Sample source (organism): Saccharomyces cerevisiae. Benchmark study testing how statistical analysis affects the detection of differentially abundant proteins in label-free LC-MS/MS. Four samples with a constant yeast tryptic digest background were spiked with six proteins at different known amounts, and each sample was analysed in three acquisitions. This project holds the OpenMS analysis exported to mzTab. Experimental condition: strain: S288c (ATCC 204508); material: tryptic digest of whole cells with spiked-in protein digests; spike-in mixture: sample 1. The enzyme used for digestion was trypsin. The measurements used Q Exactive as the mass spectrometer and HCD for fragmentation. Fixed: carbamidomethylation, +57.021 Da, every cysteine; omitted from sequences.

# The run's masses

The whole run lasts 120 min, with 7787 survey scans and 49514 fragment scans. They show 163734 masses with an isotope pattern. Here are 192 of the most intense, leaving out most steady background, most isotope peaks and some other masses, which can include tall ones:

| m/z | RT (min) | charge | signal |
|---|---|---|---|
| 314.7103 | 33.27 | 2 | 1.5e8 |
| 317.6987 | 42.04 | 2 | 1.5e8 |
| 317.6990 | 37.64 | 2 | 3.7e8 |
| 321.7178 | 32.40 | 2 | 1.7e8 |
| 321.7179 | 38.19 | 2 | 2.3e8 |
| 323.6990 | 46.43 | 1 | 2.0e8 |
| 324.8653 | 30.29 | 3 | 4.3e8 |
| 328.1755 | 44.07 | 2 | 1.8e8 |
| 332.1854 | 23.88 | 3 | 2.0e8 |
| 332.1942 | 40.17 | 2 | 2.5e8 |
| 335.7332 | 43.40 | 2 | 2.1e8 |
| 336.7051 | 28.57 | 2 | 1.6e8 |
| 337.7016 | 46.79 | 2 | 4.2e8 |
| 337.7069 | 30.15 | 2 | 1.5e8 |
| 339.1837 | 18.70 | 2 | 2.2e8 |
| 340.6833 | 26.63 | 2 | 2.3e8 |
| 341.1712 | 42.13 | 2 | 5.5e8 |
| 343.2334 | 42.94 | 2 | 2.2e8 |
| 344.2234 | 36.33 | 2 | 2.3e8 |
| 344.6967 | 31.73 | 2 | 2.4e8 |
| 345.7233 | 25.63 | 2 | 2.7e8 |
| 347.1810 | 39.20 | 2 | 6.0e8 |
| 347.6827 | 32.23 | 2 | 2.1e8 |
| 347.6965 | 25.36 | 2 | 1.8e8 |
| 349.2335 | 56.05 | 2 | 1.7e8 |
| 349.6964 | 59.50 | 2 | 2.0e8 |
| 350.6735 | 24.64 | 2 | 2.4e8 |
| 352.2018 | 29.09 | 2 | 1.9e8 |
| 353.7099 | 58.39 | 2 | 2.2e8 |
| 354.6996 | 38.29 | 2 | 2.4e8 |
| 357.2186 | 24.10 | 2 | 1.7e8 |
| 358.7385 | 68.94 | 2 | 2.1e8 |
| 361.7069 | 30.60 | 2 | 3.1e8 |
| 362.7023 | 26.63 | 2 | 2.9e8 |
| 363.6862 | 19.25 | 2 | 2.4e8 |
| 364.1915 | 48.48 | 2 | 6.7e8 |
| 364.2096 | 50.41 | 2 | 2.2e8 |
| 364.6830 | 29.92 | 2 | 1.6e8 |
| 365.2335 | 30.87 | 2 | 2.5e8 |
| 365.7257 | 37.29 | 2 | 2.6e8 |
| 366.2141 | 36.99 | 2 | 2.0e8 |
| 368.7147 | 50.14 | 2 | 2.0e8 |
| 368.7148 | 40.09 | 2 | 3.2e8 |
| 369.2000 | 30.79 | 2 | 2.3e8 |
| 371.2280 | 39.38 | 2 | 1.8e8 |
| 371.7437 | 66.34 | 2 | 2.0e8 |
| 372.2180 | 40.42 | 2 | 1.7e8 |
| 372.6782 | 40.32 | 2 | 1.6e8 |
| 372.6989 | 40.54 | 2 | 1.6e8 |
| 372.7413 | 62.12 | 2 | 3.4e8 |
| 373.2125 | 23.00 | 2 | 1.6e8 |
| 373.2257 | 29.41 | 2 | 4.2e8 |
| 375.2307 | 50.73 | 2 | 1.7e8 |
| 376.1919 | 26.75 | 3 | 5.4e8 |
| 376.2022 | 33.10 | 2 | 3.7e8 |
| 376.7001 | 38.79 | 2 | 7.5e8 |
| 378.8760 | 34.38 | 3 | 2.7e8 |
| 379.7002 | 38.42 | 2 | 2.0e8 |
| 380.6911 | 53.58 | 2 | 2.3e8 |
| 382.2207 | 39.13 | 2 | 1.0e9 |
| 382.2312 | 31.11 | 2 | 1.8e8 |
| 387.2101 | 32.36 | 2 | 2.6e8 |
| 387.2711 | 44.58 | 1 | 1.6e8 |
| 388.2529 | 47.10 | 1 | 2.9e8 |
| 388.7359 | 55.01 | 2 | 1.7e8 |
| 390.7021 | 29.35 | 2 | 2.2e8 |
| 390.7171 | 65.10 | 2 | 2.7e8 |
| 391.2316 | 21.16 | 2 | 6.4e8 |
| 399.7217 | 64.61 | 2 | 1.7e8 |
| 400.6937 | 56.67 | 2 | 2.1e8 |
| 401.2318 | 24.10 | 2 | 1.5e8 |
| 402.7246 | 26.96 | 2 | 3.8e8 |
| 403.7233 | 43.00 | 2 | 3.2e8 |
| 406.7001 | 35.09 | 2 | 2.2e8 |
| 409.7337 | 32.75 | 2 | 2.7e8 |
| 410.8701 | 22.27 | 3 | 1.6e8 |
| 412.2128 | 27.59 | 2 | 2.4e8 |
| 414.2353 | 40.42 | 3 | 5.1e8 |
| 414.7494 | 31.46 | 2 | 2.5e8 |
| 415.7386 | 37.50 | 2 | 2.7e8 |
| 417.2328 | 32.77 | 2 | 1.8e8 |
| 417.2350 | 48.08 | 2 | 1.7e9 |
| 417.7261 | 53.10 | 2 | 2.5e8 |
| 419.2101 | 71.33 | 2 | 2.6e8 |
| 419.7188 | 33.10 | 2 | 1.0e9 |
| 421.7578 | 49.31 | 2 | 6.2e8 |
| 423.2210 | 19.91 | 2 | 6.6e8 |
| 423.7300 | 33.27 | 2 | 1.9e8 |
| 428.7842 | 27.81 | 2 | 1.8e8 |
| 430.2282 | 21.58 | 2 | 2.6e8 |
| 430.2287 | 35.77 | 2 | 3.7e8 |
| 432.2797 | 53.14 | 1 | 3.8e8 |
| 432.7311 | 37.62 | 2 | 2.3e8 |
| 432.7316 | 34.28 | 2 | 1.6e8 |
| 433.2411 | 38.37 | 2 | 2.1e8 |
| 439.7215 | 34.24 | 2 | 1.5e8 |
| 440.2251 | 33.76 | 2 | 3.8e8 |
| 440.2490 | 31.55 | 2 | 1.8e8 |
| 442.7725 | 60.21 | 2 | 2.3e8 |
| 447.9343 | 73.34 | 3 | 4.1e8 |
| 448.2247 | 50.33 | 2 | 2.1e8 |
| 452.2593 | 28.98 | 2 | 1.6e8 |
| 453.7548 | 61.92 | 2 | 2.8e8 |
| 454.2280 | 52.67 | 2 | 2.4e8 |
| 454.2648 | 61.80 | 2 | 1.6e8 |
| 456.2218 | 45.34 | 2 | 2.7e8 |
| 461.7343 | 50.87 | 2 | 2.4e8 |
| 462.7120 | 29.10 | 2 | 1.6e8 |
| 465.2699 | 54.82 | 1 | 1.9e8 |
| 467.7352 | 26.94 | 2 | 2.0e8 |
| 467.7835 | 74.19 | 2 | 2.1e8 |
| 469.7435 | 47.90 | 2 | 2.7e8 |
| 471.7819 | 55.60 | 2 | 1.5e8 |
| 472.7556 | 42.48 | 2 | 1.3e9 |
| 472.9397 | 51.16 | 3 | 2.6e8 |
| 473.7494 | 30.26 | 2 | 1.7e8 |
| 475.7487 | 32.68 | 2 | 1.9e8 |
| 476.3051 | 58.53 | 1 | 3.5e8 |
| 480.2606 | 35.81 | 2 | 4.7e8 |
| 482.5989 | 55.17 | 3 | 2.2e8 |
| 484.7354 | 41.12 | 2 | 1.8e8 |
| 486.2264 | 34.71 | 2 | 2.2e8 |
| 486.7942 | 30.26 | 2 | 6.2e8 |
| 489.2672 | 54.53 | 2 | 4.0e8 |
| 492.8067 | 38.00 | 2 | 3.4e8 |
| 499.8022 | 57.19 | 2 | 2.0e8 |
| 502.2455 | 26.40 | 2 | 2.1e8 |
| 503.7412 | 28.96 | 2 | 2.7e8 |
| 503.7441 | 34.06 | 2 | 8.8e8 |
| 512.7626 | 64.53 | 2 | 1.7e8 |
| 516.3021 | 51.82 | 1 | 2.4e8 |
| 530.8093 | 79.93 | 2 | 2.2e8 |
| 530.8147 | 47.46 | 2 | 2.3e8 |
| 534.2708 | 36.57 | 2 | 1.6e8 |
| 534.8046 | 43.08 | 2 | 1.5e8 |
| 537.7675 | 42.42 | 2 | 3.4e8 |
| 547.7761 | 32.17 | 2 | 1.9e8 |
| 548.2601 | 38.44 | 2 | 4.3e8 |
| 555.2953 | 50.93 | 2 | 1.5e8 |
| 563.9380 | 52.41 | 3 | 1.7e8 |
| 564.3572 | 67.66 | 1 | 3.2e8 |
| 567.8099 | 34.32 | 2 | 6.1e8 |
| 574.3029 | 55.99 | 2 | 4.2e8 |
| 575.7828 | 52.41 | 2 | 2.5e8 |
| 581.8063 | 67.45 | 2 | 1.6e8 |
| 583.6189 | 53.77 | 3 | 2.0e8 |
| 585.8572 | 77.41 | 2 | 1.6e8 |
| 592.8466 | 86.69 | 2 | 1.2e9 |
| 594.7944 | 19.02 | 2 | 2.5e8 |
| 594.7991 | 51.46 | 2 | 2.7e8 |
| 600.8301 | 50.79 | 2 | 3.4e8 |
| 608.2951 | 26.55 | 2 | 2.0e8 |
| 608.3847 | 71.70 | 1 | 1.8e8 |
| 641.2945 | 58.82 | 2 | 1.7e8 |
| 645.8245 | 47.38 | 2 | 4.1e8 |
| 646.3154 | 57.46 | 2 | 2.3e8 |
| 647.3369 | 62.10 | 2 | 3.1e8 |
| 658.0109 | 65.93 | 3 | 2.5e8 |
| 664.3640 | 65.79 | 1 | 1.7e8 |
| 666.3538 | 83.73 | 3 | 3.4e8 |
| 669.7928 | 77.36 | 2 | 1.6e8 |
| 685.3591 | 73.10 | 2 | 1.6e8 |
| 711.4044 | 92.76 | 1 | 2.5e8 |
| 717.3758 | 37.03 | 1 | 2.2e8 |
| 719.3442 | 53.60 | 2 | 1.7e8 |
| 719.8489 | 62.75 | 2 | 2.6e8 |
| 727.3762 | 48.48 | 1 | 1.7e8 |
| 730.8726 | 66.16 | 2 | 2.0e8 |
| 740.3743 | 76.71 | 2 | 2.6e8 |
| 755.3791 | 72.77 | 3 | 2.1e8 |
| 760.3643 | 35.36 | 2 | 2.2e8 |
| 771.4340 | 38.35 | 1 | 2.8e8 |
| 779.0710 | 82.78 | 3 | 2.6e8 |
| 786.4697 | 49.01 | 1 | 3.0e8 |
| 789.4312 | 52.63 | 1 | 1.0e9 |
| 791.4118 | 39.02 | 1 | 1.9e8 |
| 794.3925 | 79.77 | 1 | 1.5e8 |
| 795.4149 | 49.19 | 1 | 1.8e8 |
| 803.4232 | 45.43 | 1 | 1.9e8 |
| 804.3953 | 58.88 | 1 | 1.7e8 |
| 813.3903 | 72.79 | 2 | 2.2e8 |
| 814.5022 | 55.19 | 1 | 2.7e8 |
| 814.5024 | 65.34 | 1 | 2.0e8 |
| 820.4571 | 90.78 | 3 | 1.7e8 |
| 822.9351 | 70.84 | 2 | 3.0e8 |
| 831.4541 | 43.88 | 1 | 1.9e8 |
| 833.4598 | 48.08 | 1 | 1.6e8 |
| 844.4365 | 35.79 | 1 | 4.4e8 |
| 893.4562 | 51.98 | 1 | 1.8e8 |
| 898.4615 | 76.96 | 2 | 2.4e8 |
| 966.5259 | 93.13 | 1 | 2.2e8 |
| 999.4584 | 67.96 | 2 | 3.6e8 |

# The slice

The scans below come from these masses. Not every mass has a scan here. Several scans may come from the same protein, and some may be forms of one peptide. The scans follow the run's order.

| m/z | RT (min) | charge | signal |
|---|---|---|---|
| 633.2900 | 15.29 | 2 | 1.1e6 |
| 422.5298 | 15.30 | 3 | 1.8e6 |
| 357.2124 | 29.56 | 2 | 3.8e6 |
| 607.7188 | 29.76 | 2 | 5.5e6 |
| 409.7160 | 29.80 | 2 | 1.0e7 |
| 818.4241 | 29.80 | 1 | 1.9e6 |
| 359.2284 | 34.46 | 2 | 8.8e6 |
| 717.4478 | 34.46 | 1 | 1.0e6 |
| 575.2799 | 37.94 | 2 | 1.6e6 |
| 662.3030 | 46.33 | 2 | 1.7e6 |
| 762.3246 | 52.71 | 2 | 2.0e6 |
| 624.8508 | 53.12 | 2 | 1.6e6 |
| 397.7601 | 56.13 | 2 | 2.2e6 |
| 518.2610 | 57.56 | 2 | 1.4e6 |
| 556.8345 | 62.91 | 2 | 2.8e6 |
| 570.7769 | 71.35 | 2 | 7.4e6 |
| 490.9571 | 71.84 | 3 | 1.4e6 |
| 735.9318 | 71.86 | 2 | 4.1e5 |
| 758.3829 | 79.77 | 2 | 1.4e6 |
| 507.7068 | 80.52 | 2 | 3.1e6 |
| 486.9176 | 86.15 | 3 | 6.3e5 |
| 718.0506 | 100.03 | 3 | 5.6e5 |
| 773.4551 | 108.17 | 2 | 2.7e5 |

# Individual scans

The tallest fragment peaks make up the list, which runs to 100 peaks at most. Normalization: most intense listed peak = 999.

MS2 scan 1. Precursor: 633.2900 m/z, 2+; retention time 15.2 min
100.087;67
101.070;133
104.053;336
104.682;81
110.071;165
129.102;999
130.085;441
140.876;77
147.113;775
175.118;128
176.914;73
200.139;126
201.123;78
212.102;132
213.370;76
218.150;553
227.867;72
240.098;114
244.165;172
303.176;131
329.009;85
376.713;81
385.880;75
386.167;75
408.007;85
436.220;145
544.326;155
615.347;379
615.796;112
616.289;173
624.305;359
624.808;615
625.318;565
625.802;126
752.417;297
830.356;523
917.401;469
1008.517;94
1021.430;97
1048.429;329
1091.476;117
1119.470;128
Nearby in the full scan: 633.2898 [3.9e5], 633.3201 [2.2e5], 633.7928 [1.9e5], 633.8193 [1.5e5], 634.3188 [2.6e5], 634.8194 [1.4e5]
Plausible peptides:
- VSRENEDSMAK 90%
Fragment annotation: 104.053 immonium M, 129.102 y1-H2O, 130.085 y1-NH3, 147.113 y1, 200.139 y2-H2O, 201.123 y2-NH3, 218.150 y2, 436.220 y4, 830.356 b7, 917.401 b8, 1048.429 b9, 1091.476 a10, 1119.470 b10

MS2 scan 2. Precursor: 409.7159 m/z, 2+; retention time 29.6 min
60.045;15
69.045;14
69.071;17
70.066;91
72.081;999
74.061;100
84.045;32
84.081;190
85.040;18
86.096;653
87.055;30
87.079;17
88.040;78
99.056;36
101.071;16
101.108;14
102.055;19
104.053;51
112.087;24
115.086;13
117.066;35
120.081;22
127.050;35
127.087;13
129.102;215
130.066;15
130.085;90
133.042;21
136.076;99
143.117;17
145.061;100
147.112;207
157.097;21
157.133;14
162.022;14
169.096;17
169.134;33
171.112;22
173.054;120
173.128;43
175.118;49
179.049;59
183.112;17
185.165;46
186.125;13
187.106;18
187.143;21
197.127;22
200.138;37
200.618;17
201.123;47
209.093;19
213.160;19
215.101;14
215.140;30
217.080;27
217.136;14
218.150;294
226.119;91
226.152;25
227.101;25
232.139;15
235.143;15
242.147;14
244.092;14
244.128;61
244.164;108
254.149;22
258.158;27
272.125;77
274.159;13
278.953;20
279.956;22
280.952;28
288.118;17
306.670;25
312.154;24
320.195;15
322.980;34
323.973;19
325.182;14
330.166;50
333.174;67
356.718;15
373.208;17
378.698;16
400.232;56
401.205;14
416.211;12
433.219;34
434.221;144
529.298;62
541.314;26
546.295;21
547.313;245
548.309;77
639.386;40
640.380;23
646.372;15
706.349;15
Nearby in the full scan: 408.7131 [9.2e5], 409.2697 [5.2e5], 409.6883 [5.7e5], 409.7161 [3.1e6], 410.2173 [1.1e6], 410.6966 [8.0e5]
Plausible peptides:
- DGVLTDAK 99%
Fragment annotation: 72.081 immonium V, 74.061 immonium T, 84.081 immonium K-NH3, 86.096 immonium L/I, 88.040 a1, 101.108 immonium K, 129.102 y1-H2O, 130.085 y1-NH3, 145.061 a2, 147.112 y1, 157.097 internal GV, 173.054 b2, 185.165 internal VL-CO, 187.143 internal LT-CO, 197.127 internal LT-H2O, 200.138 y2-H2O, 201.123 y2-NH3, 213.160 internal VL, 215.140 internal LT, 217.080 internal TD, 218.150 y2, 244.128 a3, 272.125 b3, 274.159 y5++, 288.118 internal TDA, 312.154 internal LTD-H2O, 330.166 internal LTD, 333.174 y3, 401.205 prec-NH3++, 416.211 y4-H2O, 434.221 y4, 529.298 y5-H2O, 547.313 y5, 646.372 y6

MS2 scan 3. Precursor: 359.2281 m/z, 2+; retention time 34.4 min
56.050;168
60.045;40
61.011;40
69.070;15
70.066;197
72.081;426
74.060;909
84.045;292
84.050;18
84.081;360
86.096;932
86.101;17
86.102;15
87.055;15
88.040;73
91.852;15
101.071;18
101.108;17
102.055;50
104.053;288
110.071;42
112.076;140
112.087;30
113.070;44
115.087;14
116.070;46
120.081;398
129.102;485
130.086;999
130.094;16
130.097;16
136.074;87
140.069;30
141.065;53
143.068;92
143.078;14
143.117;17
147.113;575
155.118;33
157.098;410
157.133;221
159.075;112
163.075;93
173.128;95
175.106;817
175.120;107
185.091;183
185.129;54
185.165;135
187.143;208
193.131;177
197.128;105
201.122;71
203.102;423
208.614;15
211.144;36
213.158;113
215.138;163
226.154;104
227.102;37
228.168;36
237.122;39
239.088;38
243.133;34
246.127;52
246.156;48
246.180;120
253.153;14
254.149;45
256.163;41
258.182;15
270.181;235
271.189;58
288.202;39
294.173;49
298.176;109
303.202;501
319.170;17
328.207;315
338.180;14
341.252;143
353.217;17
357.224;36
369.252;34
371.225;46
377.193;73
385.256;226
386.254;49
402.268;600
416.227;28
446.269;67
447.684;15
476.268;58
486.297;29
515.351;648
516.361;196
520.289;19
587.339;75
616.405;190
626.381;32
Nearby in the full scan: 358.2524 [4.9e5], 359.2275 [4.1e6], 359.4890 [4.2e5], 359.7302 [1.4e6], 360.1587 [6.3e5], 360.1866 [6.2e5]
Plausible peptides:
- TTIVGVK 99%
Fragment annotation: 72.081 immonium V, 74.060 a1, 84.081 immonium K-NH3, 86.096 immonium L/I, 101.108 immonium K, 129.102 y1-H2O, 130.086 y1-NH3, 147.113 y1, 157.098 internal VG, 175.106 a2, 185.091 b2-H2O, 185.165 internal IV-CO, 187.143 internal TI-CO, 197.128 internal TI-H2O, 203.102 b2, 213.158 internal IV, 215.138 internal TI, 228.168 y2-H2O, 246.180 y2, 256.163 internal VGV, 258.182 y5++, 270.181 internal IVG, 298.176 b3-H2O, 303.202 y3, 371.225 internal TIVG, 402.268 y4, 515.351 y5, 616.405 y6

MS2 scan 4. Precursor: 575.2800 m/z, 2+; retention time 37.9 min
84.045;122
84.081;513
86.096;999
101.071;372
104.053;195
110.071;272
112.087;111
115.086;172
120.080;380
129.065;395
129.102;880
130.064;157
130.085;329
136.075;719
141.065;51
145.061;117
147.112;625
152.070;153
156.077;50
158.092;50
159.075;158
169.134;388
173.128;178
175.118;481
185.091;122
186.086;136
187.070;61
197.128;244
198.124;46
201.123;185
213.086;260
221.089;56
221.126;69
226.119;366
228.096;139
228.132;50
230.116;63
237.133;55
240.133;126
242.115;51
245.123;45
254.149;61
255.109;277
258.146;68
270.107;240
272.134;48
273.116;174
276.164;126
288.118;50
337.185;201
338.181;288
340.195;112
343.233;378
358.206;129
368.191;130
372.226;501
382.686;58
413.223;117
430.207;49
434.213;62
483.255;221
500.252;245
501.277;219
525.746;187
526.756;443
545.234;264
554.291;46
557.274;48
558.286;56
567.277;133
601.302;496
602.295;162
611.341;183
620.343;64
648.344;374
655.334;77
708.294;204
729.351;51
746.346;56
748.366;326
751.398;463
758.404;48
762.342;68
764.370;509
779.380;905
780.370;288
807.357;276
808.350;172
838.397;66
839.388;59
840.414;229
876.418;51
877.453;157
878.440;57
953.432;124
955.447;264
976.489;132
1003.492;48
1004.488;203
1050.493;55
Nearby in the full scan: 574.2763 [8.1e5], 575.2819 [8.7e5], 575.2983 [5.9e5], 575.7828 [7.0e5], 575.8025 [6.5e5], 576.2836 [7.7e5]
Plausible peptides: unassigned

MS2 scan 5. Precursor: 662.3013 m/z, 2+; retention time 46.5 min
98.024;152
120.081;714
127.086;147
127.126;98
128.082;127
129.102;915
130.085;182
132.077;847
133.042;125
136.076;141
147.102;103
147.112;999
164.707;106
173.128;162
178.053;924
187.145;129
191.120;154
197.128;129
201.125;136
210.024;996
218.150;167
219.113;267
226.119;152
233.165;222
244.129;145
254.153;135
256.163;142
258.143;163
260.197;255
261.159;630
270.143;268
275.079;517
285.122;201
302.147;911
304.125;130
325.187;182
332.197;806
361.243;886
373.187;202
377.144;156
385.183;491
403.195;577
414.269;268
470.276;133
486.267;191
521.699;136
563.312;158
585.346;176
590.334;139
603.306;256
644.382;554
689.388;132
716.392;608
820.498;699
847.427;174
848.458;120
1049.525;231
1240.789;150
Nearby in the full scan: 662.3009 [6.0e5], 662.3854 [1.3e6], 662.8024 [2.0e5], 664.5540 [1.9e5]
Plausible peptides:
- NCTTMLNNVEK 99%
Fragment annotation: 129.102 y1-H2O, 130.085 y1-NH3, 133.042 immonium C(cam), 147.112 y1, 258.143 y2-H2O, 275.079 b2, 603.306 y5, 716.392 y6, 847.427 y7, 1049.525 y9

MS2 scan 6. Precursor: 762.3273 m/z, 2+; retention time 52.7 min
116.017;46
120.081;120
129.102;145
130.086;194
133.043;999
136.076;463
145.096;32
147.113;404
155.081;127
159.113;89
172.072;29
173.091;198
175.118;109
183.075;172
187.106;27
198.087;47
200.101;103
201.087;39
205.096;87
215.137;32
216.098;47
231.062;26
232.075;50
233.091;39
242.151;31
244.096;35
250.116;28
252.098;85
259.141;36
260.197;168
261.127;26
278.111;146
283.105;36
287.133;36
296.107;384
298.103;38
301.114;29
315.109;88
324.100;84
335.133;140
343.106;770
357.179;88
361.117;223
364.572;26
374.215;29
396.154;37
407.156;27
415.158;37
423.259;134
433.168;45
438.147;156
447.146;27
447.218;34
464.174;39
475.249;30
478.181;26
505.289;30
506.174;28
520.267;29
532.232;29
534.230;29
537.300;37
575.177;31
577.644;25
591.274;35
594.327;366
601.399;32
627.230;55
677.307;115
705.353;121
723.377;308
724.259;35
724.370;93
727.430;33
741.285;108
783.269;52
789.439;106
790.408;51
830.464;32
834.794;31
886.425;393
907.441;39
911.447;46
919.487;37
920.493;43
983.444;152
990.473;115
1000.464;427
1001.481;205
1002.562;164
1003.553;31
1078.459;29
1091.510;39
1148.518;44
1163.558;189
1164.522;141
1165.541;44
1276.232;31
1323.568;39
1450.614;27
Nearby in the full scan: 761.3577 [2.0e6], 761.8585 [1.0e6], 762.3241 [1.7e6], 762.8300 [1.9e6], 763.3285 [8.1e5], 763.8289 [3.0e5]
Plausible peptides:
- EACYNYEGNYIK 99%
Fragment annotation: 129.102 y1-H2O, 130.086 y1-NH3, 133.043 immonium C(cam), 136.076 immonium Y, 147.113 y1, 172.072 internal GN, 173.091 a2, 183.075 b2-H2O, 201.087 b2, 232.075 internal AC, 260.197 y2, 278.111 internal YN, 283.105 internal EGN-H2O, 296.107 internal CY-CO, 301.114 internal EGN, 324.100 internal CY, 335.133 internal GNY, 343.106 b3-H2O, 361.117 b3, 407.156 internal NYE, 423.259 y3, 438.147 internal CYN, 464.174 internal NYEG, 506.174 b4-H2O, 520.267 y4-NH3, 537.300 y4, 594.327 y5, 705.353 y6-H2O, 723.377 y6, 783.269 b6-H2O, 886.425 y7, 983.444 y8-NH3, 1000.464 y8, 1163.558 y9, 1323.568 y10

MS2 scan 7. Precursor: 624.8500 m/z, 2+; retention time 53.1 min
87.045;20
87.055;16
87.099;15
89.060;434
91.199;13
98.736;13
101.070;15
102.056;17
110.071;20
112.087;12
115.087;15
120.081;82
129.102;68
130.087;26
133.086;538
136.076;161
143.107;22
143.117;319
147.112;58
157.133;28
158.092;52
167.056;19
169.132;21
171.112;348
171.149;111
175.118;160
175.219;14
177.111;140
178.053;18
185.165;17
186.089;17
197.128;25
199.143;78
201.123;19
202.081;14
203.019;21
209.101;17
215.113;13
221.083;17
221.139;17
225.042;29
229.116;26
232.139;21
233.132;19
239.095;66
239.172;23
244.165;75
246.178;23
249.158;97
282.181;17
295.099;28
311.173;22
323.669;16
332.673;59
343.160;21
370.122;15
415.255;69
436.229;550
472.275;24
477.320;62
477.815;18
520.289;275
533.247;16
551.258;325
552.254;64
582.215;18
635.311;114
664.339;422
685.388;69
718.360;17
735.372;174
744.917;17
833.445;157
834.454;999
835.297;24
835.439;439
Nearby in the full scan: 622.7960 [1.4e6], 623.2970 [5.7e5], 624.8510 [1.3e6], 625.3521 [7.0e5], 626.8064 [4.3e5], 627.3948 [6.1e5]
Plausible peptides:
- MIRIAIN(+0.98)GFGR 98%
Fragment annotation: 112.087 immonium R-NH3, 120.081 immonium F, 158.092 y1-NH3, 175.118 y1, 215.113 y2-NH3, 232.139 y2, 332.673 y6++, 436.229 y4, 551.258 y5, 664.339 y6, 735.372 y7

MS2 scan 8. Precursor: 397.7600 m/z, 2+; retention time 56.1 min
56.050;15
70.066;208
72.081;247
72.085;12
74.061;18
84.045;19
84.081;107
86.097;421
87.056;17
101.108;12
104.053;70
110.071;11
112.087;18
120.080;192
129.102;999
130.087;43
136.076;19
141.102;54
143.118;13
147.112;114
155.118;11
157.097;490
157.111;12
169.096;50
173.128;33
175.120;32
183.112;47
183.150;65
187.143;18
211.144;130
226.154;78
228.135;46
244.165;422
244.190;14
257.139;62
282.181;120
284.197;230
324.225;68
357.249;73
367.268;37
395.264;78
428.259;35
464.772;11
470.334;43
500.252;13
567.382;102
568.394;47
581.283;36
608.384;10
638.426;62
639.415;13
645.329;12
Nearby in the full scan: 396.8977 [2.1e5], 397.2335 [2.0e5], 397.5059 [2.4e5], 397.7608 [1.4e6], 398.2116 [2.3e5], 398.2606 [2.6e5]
Plausible peptides:
- GVAPLLPK 99%
Fragment annotation: 70.066 immonium P, 72.081 immonium V, 84.081 immonium K-NH3, 86.097 immonium L/I, 101.108 immonium K, 129.102 a2, 130.087 y1-NH3, 141.102 internal AP-CO, 147.112 y1, 157.097 b2, 169.096 internal AP, 183.150 internal PL-CO, 211.144 internal PL, 226.154 y2-H2O, 228.135 b3, 244.165 y2, 282.181 internal APL, 284.197 y5++, 357.249 y3, 395.264 internal APLL, 470.334 y4, 567.382 y5, 638.426 y6

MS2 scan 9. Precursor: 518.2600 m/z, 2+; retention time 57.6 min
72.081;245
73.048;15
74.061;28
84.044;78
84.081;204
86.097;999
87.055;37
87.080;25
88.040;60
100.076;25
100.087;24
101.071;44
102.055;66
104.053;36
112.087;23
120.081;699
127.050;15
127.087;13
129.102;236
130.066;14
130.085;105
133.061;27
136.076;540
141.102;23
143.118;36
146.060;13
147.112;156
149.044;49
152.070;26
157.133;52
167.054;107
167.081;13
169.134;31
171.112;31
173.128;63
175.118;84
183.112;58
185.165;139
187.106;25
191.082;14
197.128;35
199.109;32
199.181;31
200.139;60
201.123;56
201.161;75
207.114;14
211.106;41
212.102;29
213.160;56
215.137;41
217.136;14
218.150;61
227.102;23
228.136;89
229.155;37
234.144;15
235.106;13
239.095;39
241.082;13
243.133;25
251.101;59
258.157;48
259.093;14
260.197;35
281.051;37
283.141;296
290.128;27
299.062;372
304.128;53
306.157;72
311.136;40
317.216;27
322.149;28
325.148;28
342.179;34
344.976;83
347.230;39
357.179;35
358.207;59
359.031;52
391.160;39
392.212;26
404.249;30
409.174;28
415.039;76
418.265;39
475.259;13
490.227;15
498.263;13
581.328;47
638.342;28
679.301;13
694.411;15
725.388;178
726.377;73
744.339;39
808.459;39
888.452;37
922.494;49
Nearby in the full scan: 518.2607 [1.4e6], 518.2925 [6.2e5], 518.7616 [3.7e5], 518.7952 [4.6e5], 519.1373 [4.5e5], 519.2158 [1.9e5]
Plausible peptides:
- FYSSFSVAK 99%
Fragment annotation: 72.081 immonium V, 84.081 immonium K-NH3, 120.081 immonium F, 129.102 y1-H2O, 130.085 y1-NH3, 136.076 immonium Y, 147.112 y1, 200.139 y2-H2O, 201.123 y2-NH3, 218.150 y2, 283.141 a2, 311.136 b2, 317.216 y3, 404.249 y4, 409.174 internal SSFS, 638.342 y6, 725.388 y7, 888.452 y8

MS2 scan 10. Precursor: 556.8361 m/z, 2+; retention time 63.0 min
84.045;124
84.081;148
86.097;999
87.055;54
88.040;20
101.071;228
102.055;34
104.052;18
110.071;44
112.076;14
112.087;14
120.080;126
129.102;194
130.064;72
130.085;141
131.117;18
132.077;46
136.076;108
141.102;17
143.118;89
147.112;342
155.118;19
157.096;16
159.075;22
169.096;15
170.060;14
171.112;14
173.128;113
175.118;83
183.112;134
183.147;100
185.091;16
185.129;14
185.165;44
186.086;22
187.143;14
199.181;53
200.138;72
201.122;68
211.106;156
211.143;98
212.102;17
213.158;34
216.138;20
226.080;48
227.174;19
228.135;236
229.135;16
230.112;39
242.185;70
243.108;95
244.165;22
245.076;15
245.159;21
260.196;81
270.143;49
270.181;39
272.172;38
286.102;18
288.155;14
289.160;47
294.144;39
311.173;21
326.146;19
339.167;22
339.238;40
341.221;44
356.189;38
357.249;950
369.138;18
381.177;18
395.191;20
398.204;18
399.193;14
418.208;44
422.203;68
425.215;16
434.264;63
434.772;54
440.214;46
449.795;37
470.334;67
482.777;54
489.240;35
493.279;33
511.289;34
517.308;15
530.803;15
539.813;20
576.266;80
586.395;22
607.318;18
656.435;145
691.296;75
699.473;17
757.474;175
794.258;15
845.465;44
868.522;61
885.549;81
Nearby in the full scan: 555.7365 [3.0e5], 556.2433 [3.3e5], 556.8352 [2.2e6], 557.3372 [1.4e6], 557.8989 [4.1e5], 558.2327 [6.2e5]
Plausible peptides:
- LNQTVSIPLK 99%
Fragment annotation: 84.045 immonium Q-NH3, 84.081 immonium K-NH3, 86.097 immonium L/I, 87.055 immonium N, 101.071 immonium Q, 129.102 y1-H2O, 130.085 y1-NH3, 147.112 y1, 173.128 internal TV-CO, 183.112 internal TV-H2O, 183.147 internal IP-CO, 200.138 a2, 201.122 internal TV, 211.106 b2-NH3, 211.143 internal IP, 212.102 internal QT-H2O, 228.135 b2, 230.112 internal QT, 242.185 y2-H2O, 243.108 internal NQ, 260.196 y2, 270.143 internal TVS-H2O, 270.181 y5-H2O++, 288.155 internal TVS, 339.167 b3-NH3, 339.238 y3-H2O, 356.189 b3, 357.249 y3, 434.264 y8-H2O++, 440.214 b4-NH3, 470.334 y4, 656.435 y6, 757.474 y7, 868.522 y8-NH3, 885.549 y8

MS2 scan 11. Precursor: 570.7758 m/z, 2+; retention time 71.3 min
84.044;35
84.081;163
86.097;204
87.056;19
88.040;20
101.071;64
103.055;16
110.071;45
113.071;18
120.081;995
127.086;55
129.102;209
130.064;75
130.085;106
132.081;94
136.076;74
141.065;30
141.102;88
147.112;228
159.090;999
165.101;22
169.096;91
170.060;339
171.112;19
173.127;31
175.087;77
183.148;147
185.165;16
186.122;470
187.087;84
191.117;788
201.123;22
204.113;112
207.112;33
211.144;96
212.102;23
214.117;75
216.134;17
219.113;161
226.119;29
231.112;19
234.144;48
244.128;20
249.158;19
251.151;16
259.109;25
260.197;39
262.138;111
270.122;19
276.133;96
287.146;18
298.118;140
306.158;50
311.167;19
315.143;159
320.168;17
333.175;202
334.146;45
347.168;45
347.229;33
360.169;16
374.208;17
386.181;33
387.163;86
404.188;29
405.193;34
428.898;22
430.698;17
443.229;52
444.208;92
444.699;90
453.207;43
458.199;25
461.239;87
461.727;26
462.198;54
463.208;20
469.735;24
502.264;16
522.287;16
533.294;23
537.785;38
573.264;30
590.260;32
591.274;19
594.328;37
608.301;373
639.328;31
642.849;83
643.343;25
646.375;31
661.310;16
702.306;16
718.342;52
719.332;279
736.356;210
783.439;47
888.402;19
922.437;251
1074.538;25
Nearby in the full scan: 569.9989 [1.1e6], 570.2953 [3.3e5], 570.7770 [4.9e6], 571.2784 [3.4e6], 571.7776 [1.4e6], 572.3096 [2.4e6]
Plausible peptides:
- AFWQFQADK 99%
Fragment annotation: 84.044 immonium Q-NH3, 84.081 immonium K-NH3, 88.040 immonium D, 101.071 immonium Q, 120.081 immonium F, 129.102 y1-H2O, 130.085 y1-NH3, 147.112 y1, 159.090 immonium W, 191.117 a2, 219.113 b2, 244.128 y2-H2O, 262.138 y2, 276.133 internal QF, 315.143 internal WQ, 333.175 y3, 347.168 internal FQA, 360.169 y6-NH3++, 404.188 internal QFQ, 405.193 b3, 443.229 y4-H2O, 444.208 y4-NH3, 453.207 y7-NH3++, 461.239 y4, 461.727 y7++, 462.198 internal FQAD, 591.274 y5-NH3, 608.301 y5, 718.342 y6-H2O, 719.332 y6-NH3, 736.356 y6, 922.437 y7

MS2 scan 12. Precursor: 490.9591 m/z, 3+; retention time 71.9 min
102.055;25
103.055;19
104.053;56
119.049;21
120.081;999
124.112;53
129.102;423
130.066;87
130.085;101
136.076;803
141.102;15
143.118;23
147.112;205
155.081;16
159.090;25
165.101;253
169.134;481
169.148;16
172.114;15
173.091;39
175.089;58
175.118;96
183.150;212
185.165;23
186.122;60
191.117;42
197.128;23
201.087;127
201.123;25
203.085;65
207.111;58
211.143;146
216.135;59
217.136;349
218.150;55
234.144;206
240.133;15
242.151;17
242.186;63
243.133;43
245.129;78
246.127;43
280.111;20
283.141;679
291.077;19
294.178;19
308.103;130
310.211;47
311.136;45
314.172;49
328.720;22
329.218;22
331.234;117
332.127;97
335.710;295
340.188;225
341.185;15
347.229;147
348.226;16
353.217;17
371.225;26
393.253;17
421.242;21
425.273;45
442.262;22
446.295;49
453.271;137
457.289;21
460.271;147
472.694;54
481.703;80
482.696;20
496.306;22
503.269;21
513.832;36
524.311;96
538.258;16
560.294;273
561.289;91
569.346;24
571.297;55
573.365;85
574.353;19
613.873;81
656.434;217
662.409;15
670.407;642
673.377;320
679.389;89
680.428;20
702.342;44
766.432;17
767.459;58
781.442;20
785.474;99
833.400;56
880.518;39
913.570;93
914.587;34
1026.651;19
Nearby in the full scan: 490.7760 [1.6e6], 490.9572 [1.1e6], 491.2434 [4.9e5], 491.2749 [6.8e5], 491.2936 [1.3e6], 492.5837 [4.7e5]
Plausible peptides:
- IMAELKEPLVLSK 99%
Fragment annotation: 102.055 immonium E, 104.053 immonium M, 129.102 y1-H2O, 130.085 y1-NH3, 147.112 y1, 216.135 y2-H2O, 217.136 a2, 234.144 y2, 245.129 b2, 328.720 y6++, 329.218 y3-H2O, 347.229 y3, 446.295 y4, 457.289 y8++, 513.832 y9++, 569.346 y10-H2O++, 613.873 y11++, 656.434 y6, 679.389 y12++, 767.459 y7-H2O, 785.474 y7, 913.570 y8, 1026.651 y9

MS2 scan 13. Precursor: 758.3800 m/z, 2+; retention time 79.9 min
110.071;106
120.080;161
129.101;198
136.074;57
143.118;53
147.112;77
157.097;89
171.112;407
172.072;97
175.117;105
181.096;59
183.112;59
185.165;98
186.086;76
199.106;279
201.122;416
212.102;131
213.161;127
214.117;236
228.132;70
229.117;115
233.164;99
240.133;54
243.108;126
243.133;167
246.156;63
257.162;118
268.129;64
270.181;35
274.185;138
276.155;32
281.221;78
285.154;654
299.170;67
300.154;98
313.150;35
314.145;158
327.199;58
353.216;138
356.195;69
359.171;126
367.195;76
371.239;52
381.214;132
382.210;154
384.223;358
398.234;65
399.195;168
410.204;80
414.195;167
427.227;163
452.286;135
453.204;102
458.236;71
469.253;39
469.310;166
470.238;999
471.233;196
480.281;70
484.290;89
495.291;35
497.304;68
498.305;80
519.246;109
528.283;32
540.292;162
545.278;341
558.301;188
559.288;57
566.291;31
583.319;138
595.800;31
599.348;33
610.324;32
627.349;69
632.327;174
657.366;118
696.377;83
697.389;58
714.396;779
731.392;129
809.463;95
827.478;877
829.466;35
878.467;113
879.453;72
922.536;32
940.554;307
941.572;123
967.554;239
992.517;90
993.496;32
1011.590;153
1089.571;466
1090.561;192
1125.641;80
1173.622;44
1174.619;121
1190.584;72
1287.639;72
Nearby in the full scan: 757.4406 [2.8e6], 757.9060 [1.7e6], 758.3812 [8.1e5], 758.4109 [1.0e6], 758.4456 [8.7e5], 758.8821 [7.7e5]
Plausible peptides:
- DLPTPNFVINEEK 90%
Fragment annotation: 120.080 immonium F, 129.101 y1-H2O, 147.112 y1, 201.122 a2, 229.117 b2, 276.155 y2, 427.227 b4, 519.246 y4, 545.278 y9++, 595.800 y10++, 632.327 y5, 731.392 y6, 878.467 y7, 992.517 y8, 1089.571 y9, 1190.584 y10, 1287.639 y11

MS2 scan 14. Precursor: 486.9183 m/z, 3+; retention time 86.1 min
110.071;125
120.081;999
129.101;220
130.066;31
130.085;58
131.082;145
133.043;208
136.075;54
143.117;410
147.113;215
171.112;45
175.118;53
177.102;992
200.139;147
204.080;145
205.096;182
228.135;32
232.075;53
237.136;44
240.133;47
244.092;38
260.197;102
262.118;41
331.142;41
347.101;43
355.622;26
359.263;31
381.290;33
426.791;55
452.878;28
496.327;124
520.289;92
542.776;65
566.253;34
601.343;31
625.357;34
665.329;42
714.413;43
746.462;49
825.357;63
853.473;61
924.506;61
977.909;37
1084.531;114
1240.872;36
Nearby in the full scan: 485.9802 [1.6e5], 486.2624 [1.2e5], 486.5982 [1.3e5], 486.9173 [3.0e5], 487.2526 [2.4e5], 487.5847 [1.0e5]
Plausible peptides:
- GFGICADLEHVLK 99%
Fragment annotation: 110.071 immonium H, 120.081 immonium F, 129.101 y1-H2O, 130.085 y1-NH3, 133.043 immonium C(cam), 143.117 internal GI-CO, 147.113 y1, 171.112 internal GI, 177.102 a2, 204.080 internal CA-CO, 205.096 b2, 232.075 internal CA, 260.197 y2, 262.118 b3, 331.142 internal GIC, 347.101 internal CAD, 359.263 y3, 496.327 y4, 542.776 y9++, 625.357 y5, 853.473 y7, 924.506 y8, 1084.531 y9

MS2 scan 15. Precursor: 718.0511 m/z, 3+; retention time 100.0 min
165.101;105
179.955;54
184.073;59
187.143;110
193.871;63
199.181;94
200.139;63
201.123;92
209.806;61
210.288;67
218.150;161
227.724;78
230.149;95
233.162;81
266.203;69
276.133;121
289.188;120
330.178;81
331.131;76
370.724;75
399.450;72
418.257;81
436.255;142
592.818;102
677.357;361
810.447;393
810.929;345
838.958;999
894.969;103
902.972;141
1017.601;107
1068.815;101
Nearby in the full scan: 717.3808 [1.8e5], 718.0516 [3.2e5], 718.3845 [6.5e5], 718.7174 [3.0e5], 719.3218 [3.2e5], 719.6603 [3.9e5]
Plausible peptides:
- LSFQGPPETLRDYVLFAAK 90%
Fragment annotation: 200.139 y2-H2O, 201.123 b2, 218.150 y2, 276.133 internal FQ, 289.188 y3, 330.178 b3-H2O, 436.255 y4, 810.447 y14++, 838.958 y15++, 902.972 y16++

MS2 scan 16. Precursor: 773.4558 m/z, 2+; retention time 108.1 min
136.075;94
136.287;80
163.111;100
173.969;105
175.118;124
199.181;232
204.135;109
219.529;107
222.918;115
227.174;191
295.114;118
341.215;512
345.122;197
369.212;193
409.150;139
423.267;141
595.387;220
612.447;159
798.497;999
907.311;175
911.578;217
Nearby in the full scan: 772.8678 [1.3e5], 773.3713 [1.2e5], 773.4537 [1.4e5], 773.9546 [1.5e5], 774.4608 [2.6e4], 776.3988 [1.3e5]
Plausible peptides:
- ILNYMIPTGLILGK 90%
Fragment annotation: 136.075 immonium Y, 199.181 a2, 204.135 y2, 227.174 b2, 341.215 b3, 369.212 internal IPTG, 409.150 internal NYM, 798.497 y8, 911.578 y9

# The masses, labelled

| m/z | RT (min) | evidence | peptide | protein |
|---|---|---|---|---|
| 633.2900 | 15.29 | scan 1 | VSRENEDSMAK | NIP1 |
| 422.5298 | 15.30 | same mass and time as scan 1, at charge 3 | VSRENEDSMAK | NIP1 |
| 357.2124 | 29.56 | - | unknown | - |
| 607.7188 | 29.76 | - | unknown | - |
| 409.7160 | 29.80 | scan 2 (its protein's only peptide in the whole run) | DGVLTDAK | CIS3 (rests on one peptide) |
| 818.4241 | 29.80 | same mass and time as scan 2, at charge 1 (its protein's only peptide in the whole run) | DGVLTDAK | CIS3 (rests on one peptide) |
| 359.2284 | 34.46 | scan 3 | TTIVGVK | PUP1 |
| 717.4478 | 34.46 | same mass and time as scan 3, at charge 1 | TTIVGVK | PUP1 |
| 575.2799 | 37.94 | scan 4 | unknown | - |
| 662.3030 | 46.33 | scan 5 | NCTTMLNNVEK | DSD1 |
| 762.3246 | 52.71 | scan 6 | EACYNYEGNYIK | PSR1 (or a close relative) |
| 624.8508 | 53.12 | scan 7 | MIRIAIN(+0.98)GFGR | TDH1 |
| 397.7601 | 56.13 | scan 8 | GVAPLLPK | GSH1 |
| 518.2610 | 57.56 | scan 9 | FYSSFSVAK | NIP1 |
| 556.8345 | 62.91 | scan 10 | LNQTVSIPLK | DRE2 |
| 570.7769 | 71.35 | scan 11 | AFWQFQADK | YJL068C |
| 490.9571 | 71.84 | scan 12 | IMAELKEPLVLSK | MRPS28 |
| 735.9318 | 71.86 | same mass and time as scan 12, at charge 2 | IMAELKEPLVLSK | MRPS28 |
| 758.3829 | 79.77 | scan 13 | DLPTPNFVINEEK | DSD1 |
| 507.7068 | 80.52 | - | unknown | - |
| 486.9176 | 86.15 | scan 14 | GFGICADLEHVLK | DSD1 |
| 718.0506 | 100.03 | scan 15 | LSFQGPPETLRDYVLFAAK | NIP1 |
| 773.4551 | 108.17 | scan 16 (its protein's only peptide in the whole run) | ILNYMIPTGLILGK | THP1 (rests on one peptide) |

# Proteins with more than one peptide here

- Scans 1, 9 and 15: 3 peptides of Eukaryotic translation initiation factor 3 subunit C (NIP1, P32497). These scans cover residues 205-215, 662-680 and 732-740 of its 812 residues.
- Scans 5, 13 and 14: 3 peptides of D-serine dehydratase (DSD1, P53095). These scans cover residues 15-27, 31-41 and 342-354 of its 428 residues.